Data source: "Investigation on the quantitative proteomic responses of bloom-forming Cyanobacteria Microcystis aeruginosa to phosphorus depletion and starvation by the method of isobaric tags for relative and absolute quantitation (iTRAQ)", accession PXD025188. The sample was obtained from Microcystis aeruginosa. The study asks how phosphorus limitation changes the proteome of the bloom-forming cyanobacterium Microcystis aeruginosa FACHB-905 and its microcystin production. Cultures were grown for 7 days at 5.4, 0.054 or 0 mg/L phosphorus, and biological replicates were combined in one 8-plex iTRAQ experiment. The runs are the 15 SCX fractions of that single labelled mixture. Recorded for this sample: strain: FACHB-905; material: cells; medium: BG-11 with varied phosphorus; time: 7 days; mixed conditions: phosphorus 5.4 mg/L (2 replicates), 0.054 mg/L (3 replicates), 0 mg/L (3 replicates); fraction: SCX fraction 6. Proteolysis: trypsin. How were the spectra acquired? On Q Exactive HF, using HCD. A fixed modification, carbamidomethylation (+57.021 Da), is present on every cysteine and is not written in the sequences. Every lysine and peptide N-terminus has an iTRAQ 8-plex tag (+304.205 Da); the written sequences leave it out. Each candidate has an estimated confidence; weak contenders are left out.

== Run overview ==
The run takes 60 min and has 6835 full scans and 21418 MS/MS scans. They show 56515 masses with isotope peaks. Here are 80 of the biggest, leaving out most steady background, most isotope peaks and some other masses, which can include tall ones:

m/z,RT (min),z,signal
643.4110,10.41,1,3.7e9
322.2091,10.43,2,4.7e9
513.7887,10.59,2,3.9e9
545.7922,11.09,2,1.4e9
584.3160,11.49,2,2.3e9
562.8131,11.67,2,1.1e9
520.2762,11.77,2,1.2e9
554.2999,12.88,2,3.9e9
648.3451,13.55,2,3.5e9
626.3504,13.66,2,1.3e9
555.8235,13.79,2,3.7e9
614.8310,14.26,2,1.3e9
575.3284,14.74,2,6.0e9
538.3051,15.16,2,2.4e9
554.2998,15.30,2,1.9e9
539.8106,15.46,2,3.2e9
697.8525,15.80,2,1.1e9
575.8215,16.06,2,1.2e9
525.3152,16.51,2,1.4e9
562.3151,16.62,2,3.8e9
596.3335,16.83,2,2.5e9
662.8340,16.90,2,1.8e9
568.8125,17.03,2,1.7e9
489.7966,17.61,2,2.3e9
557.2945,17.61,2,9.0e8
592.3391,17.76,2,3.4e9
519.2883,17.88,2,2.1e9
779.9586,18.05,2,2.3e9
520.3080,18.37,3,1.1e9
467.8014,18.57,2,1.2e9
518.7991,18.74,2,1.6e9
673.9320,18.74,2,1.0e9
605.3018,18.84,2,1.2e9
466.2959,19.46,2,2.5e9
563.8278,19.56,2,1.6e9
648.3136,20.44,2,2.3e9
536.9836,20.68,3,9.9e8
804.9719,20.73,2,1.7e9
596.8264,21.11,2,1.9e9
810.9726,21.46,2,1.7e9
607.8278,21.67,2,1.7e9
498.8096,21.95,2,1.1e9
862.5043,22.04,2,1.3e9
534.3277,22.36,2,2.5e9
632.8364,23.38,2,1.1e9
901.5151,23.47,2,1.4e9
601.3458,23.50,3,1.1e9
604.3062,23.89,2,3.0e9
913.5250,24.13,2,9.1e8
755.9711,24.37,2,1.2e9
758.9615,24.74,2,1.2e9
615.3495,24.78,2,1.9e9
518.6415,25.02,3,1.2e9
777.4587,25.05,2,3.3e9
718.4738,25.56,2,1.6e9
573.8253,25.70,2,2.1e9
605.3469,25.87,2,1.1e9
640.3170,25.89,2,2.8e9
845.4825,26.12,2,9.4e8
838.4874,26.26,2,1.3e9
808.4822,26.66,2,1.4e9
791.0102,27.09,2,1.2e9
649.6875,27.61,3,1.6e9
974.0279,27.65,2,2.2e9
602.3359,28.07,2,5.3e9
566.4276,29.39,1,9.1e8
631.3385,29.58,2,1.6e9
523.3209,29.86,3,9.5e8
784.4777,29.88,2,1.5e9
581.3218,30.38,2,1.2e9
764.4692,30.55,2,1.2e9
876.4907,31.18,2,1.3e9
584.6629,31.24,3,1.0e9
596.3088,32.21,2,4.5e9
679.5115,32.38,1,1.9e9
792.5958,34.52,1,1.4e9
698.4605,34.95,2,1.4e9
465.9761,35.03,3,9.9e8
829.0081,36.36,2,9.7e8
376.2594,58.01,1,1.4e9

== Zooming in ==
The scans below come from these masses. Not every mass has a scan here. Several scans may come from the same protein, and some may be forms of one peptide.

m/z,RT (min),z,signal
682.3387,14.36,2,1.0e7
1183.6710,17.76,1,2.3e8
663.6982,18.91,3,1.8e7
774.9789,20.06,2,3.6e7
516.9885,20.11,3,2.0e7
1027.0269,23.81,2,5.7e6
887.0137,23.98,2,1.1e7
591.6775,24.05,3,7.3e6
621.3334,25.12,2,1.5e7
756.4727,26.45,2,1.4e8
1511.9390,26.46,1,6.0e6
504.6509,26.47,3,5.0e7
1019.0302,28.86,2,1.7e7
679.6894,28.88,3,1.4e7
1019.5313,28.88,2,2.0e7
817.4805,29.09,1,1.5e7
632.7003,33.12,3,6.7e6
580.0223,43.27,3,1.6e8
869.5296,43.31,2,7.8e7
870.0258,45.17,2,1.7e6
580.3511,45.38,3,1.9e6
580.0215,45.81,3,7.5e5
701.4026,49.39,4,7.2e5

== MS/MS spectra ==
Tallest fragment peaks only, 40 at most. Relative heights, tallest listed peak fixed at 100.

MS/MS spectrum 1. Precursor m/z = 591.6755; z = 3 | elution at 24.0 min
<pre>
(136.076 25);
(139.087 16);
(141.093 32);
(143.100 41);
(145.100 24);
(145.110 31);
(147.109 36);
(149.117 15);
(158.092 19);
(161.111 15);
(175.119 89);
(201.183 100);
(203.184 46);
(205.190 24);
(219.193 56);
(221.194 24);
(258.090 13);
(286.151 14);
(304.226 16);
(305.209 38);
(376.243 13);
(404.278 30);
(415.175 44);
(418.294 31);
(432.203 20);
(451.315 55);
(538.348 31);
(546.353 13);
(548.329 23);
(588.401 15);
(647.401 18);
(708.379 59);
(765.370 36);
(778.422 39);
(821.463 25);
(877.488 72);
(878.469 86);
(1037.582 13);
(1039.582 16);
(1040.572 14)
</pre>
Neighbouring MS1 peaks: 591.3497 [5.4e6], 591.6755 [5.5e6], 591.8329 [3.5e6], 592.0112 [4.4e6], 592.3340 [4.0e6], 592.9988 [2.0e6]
Leading candidate: STTNIISDVSK
P(correct): 90%
From: ABC-transporter ATP-binding protein (mcnF, B0JJX4)
Interpreted peaks: y1 at 451.32, y2 at 538.35, b4 at 708.38, b5 at 821.46

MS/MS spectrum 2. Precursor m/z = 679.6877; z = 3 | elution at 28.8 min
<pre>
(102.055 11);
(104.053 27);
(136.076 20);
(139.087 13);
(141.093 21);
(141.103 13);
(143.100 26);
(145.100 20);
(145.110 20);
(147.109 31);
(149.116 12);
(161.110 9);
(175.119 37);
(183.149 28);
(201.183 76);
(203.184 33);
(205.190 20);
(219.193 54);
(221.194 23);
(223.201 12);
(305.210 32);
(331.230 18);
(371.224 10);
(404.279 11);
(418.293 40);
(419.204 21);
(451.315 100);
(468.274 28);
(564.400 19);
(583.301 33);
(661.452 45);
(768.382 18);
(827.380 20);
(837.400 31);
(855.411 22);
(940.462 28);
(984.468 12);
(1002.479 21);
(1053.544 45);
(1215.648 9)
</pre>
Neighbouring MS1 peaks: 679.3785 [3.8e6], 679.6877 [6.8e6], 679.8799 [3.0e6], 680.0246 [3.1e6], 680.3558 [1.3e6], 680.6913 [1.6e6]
Leading candidate: YN(+0.98)GQSFMENPIK
P(correct): 99%
From: RNA-binding protein (MAE_02510, B0JM56)
Interpreted peaks: immonium E at 102.06, immonium M at 104.05, immonium Y at 136.08, whole tag at 305.21, y3^2 at 331.23, y1 at 451.32, b1 at 468.27, y2 at 564.40, b2 at 583.30, y3 at 661.45, b4 at 768.38, b5-H2O at 837.40, b5 at 855.41, b6-H2O at 984.47, b6 at 1002.48

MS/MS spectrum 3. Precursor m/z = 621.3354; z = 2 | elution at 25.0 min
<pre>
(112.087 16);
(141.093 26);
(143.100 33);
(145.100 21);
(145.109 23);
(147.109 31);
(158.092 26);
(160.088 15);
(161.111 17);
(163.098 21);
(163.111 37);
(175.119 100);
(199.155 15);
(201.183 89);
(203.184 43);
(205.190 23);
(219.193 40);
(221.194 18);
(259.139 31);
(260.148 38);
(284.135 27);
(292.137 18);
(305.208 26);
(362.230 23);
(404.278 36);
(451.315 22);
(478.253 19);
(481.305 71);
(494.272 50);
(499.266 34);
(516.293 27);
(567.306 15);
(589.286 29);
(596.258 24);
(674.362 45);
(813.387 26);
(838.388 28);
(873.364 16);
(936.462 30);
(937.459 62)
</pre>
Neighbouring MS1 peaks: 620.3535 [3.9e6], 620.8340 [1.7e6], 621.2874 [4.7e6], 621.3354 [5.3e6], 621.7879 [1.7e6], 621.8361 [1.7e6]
Leading candidate: VLEFNCR
P(correct): 90%
From: Phosphoribosylamine--glycine ligase (purD, B0JGD2)
Interpreted peaks: immonium R-NH3 at 112.09, y1-NH3 at 158.09, y1 at 175.12, b1 at 404.28, y4 at 596.26, y6 at 838.39

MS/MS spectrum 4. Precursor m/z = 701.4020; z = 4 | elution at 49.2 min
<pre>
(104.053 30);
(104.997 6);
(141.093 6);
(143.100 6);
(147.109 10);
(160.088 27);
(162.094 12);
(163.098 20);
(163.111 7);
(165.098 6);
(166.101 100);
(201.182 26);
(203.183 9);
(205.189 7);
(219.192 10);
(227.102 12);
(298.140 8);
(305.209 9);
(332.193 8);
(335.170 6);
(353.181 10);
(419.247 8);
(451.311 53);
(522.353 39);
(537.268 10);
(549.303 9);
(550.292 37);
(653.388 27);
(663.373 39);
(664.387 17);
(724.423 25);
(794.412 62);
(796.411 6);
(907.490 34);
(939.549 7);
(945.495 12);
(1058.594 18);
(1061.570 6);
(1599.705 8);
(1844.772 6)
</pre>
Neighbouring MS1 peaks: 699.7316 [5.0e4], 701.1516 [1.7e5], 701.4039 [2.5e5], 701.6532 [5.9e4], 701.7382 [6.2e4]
Leading candidate: NMLMIPGPTPVPEAVLLAMAK isolated at M+1
P(correct): 99%
From: Tritium exchange subunit (MAE_45040, B0JTM3)
Interpreted peaks: immonium M at 104.05, int(PE) at 227.10, whole tag at 305.21, int(PGPT) at 353.18, b1 at 419.25, y1 at 451.31, y2 at 522.35, b2 at 550.29, y3 at 653.39, b3 at 663.37, y4 at 724.42, b4 at 794.41, b5 at 907.49, b7 at 1061.57

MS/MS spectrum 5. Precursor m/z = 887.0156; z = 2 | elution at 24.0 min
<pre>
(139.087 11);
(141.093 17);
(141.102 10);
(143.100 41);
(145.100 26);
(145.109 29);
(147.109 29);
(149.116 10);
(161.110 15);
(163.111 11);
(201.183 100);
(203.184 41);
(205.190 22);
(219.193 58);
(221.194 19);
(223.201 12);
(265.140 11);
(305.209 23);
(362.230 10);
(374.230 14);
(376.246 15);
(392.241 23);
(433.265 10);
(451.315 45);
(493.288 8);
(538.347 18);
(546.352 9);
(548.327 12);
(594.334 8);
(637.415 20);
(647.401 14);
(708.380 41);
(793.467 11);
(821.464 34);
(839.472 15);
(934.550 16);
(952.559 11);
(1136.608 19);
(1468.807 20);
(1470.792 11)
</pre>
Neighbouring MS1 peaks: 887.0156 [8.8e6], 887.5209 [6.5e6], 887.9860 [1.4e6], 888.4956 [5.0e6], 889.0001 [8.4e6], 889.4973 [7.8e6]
The same neutral mass as scan 1, in a different charge state and at about the same time. Shared peaks include scan 1's b4, b5, y1 and y2.
Leading candidate: STTNIISDVSK
P(correct): 99%
From: ABC-transporter ATP-binding protein (mcnF, B0JJX4)
Interpreted peaks: whole tag at 305.21, b1 at 392.24, y1 at 451.32, b2 at 493.29, y2 at 538.35, b3 at 594.33, y3 at 637.42, b4 at 708.38, a5 at 793.47, b5 at 821.46, y5 at 839.47, b6 at 934.55, y6 at 952.56, b8 at 1136.61

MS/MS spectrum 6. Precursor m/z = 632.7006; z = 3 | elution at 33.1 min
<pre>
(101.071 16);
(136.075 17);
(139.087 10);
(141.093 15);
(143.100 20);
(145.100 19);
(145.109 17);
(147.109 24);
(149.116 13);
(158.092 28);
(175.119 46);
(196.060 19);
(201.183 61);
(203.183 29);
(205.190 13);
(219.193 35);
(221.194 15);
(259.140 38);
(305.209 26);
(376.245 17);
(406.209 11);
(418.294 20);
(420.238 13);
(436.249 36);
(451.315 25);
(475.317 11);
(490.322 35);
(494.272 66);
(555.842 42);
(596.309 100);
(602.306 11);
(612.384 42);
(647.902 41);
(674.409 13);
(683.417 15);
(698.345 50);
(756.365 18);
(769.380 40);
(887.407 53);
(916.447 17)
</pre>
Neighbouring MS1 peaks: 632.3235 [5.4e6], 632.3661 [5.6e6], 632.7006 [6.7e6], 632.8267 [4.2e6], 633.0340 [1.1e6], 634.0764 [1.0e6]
Leading candidate: LKEMLAAQATNP isolated at M+1
P(correct): 98%
From: RNA-binding protein (MAE_02510, B0JM56)
Interpreted peaks: immonium Q at 101.07, whole tag at 305.21, b1 at 418.29, b3^2 at 490.32, b4^2 at 555.84, b5^2 at 612.38, b6^2 at 647.90, b7-H2O^2 at 674.41, b7^2 at 683.42, y9 at 916.45

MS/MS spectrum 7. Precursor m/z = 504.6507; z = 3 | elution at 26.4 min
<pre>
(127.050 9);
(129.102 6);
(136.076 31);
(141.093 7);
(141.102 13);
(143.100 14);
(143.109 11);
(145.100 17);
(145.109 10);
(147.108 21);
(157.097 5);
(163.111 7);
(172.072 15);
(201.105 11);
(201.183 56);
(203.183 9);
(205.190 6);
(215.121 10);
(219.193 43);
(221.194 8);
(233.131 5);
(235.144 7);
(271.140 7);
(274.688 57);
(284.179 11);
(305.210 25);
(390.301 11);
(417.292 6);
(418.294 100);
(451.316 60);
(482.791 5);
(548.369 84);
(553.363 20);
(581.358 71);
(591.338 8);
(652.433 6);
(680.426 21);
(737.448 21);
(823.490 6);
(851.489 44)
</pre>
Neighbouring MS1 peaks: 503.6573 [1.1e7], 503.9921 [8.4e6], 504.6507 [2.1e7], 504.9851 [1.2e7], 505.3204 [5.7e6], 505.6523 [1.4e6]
Leading candidate: LYVGNLPK
P(correct): 99%
From: RNA-binding protein (MAE_02510, B0JM56)
Interpreted peaks: int(VG-CO) at 129.10, immonium Y at 136.08, int(VG) at 157.10, int(GN) at 172.07, int(VGN) at 271.14, y2^2 at 274.69, whole tag at 305.21, a1 at 390.30, b1 at 418.29, y1 at 451.32, y2 at 548.37, a2 at 553.36, b2 at 581.36, a3 at 652.43, b3 at 680.43, b4 at 737.45, a5 at 823.49, b5 at 851.49

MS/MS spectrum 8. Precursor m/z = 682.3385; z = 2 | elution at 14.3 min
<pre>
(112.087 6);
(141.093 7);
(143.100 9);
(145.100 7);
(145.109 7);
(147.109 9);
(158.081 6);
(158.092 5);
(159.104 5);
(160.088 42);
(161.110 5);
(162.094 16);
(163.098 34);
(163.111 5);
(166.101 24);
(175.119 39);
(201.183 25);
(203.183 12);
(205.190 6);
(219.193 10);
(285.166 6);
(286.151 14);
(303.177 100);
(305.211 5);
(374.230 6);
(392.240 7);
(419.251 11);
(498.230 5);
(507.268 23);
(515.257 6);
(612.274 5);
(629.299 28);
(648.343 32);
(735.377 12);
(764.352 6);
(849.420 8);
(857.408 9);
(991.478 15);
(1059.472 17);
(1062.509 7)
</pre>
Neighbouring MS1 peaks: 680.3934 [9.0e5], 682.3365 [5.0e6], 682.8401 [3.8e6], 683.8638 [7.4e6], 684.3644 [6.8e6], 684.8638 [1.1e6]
Leading candidate: SDIDNPDQR
P(correct): 99%
From: ABC-transporter ATP-binding protein (mcnF, B0JJX4)
Interpreted peaks: immonium R-NH3 at 112.09, y1-NH3 at 158.09, y1 at 175.12, y2-H2O at 285.17, y2-NH3 at 286.15, y2 at 303.18, whole tag at 305.21, b1 at 392.24, y4-NH3 at 498.23, b2 at 507.27, y4 at 515.26, y5-NH3 at 612.27, y5 at 629.30, b4 at 735.38, b5 at 849.42, y7 at 857.41

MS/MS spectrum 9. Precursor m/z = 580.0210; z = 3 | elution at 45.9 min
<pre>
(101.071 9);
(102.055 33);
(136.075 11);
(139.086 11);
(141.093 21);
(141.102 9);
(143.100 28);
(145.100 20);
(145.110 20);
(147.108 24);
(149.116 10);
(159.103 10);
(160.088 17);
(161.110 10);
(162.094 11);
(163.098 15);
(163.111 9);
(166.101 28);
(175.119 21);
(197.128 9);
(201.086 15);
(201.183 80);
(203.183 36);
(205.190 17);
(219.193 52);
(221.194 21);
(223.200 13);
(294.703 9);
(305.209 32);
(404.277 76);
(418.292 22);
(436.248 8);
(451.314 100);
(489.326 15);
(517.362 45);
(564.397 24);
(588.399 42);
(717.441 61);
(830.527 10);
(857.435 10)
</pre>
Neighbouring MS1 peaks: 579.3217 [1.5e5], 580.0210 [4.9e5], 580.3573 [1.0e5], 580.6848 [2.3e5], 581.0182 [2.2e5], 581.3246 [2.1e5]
Leading candidate: VIAELTENLK
P(correct): 99%
From: Tritium exchange subunit (MAE_45040, B0JTM3)
Interpreted peaks: immonium E at 102.06, whole tag at 305.21, b1 at 404.28, y1 at 451.31, b2 at 517.36, y2 at 564.40, b3 at 588.40, b4 at 717.44, b5 at 830.53

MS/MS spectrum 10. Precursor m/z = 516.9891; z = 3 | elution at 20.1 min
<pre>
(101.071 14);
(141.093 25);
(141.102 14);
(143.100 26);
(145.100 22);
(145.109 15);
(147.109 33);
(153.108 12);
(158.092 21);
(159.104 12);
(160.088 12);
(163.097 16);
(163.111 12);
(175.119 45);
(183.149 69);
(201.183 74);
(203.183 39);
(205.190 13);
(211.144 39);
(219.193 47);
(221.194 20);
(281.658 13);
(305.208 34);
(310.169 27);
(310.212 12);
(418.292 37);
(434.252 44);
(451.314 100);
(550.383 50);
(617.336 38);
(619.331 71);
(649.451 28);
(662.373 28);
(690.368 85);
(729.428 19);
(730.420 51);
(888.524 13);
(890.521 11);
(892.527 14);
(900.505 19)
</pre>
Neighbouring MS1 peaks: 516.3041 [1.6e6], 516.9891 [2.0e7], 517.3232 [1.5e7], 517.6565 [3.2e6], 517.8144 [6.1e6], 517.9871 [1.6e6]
Leading candidate: EQGAPIVVK
P(correct): 99%
From: Phosphoribosylamine--glycine ligase (purD, B0JGD2)
Interpreted peaks: immonium Q at 101.07, whole tag at 305.21, int(PIV) at 310.21, b1 at 434.25, y1 at 451.31, y2 at 550.38, b3 at 619.33, y3 at 649.45, a4 at 662.37, b4 at 690.37, b6 at 900.51

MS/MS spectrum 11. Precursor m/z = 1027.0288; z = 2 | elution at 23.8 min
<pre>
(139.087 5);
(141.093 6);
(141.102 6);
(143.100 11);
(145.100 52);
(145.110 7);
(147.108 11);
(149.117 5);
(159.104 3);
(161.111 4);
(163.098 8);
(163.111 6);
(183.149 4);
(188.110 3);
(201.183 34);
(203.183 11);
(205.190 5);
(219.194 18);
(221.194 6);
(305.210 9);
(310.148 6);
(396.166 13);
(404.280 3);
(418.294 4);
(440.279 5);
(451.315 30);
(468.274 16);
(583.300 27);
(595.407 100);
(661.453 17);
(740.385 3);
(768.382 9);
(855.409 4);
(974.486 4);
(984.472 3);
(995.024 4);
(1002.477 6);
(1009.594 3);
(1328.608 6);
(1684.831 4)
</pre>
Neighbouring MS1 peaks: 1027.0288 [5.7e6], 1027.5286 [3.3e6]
Against scan 2, this peptide measures about 16.00 Da heavier. Shared peaks include that scan's b1, b2, b4, b5, b6, y1 and y3.
Leading candidate: YN(+0.98)GQSFM(+15.99)ENPIK
P(correct): 99%
From: RNA-binding protein (MAE_02510, B0JM56)
Interpreted peaks: whole tag at 305.21, a1 at 440.28, y1 at 451.32, b1 at 468.27, b2 at 583.30, y3 at 661.45, a4 at 740.39, b4 at 768.38, b5 at 855.41, a6 at 974.49, b6-H2O at 984.47, p-CH4SO^2 at 995.02, b6 at 1002.48, b9-CH4SO at 1328.61

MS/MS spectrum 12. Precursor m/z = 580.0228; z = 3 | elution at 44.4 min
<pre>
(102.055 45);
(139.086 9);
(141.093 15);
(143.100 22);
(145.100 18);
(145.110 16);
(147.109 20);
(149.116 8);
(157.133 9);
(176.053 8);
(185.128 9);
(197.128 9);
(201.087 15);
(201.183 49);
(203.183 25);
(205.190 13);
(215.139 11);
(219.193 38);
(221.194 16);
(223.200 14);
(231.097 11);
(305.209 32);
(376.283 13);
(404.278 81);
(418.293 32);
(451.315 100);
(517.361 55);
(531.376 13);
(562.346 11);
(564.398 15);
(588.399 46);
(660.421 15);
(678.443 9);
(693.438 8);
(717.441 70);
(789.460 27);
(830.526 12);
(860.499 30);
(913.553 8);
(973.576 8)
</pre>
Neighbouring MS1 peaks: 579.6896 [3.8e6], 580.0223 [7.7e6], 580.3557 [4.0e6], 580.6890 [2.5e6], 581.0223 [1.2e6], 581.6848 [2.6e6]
Same precursor as scan 9, but 2 min earlier. Shared peaks include that scan's b1, b2, b3, b4, b5, y1 and y2.
Leading candidate: VIAELTENLK
P(correct): 99%
From: Tritium exchange subunit (MAE_45040, B0JTM3)
Interpreted peaks: immonium E at 102.06, int(IA-CO) at 157.13, int(IA) at 185.13, int(LT-H2O) at 197.13, int(AE) at 201.09, int(LT) at 215.14, int(TE) at 231.10, whole tag at 305.21, a1 at 376.28, b1 at 404.28, y1 at 451.32, b2 at 517.36, y2 at 564.40, b3 at 588.40, y3 at 678.44, b4 at 717.44, b5 at 830.53, b6-H2O at 913.55

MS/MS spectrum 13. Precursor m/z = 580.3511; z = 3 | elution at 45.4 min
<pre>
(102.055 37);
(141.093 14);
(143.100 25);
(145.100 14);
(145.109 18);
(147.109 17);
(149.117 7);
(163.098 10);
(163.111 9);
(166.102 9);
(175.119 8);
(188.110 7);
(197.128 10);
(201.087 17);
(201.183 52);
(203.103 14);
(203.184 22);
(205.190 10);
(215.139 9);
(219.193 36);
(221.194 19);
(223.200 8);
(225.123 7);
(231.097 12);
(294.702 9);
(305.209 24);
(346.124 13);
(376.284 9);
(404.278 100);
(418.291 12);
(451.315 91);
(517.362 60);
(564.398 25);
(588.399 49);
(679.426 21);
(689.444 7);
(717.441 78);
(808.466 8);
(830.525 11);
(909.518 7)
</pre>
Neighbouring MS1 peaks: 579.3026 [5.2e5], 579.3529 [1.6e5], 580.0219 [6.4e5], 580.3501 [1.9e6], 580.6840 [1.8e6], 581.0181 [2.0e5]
Relative to scan 12, the neutral mass is about 0.98 Da heavier. Shared peaks include that scan's b1, b2, b3, b4, b5, y1 and y2. Moved by the same mass: that scan's y3 to 679.43.
Leading candidate: VIAELTEN(+0.98)LK
P(correct): 99%
From: Tritium exchange subunit (MAE_45040, B0JTM3)
Interpreted peaks: immonium E at 102.06, int(LT-H2O) at 197.13, int(AE) at 201.09, int(TE-CO) at 203.10, int(LT) at 215.14, int(TE) at 231.10, whole tag at 305.21, int(TEN(+0.98)) at 346.12, a1 at 376.28, b1 at 404.28, y1 at 451.32, b2 at 517.36, y2 at 564.40, b3 at 588.40, y3 at 679.43, a4 at 689.44, b4 at 717.44, y4 at 808.47, b5 at 830.53, y5 at 909.52

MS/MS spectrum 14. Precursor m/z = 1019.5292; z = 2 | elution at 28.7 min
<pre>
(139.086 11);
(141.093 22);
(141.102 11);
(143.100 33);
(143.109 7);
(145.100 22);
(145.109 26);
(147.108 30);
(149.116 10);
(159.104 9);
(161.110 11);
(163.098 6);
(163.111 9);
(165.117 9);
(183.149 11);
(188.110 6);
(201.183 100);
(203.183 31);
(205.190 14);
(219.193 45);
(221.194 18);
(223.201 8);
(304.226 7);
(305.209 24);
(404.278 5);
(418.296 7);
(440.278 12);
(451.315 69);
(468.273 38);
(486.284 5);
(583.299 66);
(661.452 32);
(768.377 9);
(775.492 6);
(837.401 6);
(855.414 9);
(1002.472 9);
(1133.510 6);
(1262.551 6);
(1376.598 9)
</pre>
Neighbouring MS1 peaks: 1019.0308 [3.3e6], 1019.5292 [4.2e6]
Leading candidate: YN(+0.98)GQSFMENPIK isolated at M+1
P(correct): 90%
From: RNA-binding protein (MAE_02510, B0JM56)
Interpreted peaks: whole tag at 305.21, a1 at 440.28, y1 at 451.32, b1 at 468.27, b2 at 583.30, y3 at 661.45, b4 at 768.38, y4 at 775.49, b5-H2O at 837.40, b5 at 855.41, b6 at 1002.47, b7 at 1133.51, b8 at 1262.55, b9 at 1376.60

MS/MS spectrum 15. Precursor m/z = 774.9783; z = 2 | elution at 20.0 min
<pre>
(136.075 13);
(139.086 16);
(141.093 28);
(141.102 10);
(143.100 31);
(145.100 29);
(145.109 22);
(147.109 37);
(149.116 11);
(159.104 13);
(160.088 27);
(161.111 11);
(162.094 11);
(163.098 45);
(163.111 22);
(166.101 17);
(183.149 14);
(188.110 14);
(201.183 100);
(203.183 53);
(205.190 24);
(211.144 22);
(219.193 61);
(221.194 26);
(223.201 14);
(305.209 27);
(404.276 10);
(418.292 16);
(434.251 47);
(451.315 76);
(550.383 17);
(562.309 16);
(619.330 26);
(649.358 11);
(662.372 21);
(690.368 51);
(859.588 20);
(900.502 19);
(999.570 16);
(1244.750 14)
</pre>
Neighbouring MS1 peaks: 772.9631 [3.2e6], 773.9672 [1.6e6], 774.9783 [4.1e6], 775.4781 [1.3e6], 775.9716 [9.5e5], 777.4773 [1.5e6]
The same neutral mass as scan 10, in a different charge state and at about the same time. The peaks in common include that scan's b1, b3, b4, b6, y1 and y2.
Leading candidate: EQGAPIVVK
P(correct): 99%
From: Phosphoribosylamine--glycine ligase (purD, B0JGD2)
Interpreted peaks: whole tag at 305.21, b1 at 434.25, y1 at 451.32, y2 at 550.38, b2 at 562.31, b3 at 619.33, a4 at 662.37, b4 at 690.37, y5 at 859.59, b6 at 900.50, b7 at 999.57

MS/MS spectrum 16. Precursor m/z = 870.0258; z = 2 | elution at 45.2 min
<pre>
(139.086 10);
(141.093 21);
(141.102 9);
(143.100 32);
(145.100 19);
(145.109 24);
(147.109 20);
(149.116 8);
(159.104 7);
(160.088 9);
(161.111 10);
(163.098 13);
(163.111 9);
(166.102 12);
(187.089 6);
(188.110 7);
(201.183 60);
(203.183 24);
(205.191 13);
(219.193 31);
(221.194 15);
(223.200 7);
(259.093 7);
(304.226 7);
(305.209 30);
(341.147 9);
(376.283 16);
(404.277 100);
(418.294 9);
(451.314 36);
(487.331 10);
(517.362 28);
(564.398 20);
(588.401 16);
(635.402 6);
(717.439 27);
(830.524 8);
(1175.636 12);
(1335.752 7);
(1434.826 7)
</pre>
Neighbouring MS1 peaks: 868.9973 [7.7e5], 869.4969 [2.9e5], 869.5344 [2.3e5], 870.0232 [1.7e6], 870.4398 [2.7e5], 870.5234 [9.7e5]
Same neutral mass as scan 13, at another charge and at about the same time. The peaks in common include that scan's b1, b2, b3, b4, b5, y1 and y2.
Leading candidate: VIAELTEN(+0.98)LK
P(correct): 95%
From: Tritium exchange subunit (MAE_45040, B0JTM3)
Interpreted peaks: whole tag at 305.21, a1 at 376.28, b1 at 404.28, y1 at 451.31, b2 at 517.36, y2 at 564.40, b3 at 588.40, b4 at 717.44, b5 at 830.52, b8 at 1175.64, y9 at 1335.75

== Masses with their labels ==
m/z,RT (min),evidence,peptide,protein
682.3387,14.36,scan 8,SDIDNPDQR,mcnF
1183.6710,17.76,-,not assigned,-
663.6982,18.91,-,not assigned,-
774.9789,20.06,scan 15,EQGAPIVVK,purD
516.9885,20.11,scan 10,EQGAPIVVK,purD
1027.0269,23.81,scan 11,YN(+0.98)GQSFM(+15.99)ENPIK,RNA-binding protein (B0JM56)
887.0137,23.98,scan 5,STTNIISDVSK,mcnF
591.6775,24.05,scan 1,STTNIISDVSK,mcnF
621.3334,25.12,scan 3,VLEFNCR,purD
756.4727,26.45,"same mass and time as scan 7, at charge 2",LYVGNLPK,RNA-binding protein (B0JM56)
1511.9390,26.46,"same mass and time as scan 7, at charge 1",LYVGNLPK,RNA-binding protein (B0JM56)
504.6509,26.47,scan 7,LYVGNLPK,RNA-binding protein (B0JM56)
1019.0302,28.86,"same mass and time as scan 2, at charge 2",YN(+0.98)GQSFMENPIK,RNA-binding protein (B0JM56)
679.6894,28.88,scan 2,YN(+0.98)GQSFMENPIK,RNA-binding protein (B0JM56)
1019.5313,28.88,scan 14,YN(+0.98)GQSFMENPIK isolated at M+1,RNA-binding protein (B0JM56)
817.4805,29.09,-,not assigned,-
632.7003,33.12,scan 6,LKEMLAAQATNP isolated at M+1,RNA-binding protein (B0JM56)
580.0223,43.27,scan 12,VIAELTENLK,Tritium exchange subunit (B0JTM3)
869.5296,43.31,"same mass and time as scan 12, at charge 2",VIAELTENLK,Tritium exchange subunit (B0JTM3)
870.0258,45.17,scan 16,VIAELTEN(+0.98)LK,Tritium exchange subunit (B0JTM3)
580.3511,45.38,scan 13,VIAELTEN(+0.98)LK,Tritium exchange subunit (B0JTM3)
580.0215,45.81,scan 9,VIAELTENLK,Tritium exchange subunit (B0JTM3)
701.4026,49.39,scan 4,NMLMIPGPTPVPEAVLLAMAK isolated at M+1,Tritium exchange subunit (B0JTM3)

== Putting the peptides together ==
- Scans 1, 5 and 8: 2 peptides of ABC-transporter ATP-binding protein (mcnF, B0JJX4). These scans cover residues 10-20 and 147-155 of its 689 residues.
- Scans 2, 6, 7, 11 and 14: 3 peptides of RNA-binding protein (MAE_02510, B0JM56). These scans cover residues 5-12, 65-76 and 164-175 of its 175 residues.
- Scans 3, 10 and 15: 2 peptides of Phosphoribosylamine--glycine ligase (purD, B0JGD2). These scans cover residues 137-145 and 279-285 of its 421 residues.
- Scans 4, 9, 12, 13 and 16: 2 peptides of Tritium exchange subunit (MAE_45040, B0JTM3). These scans cover residues 5-25 and 38-47 of its 384 residues.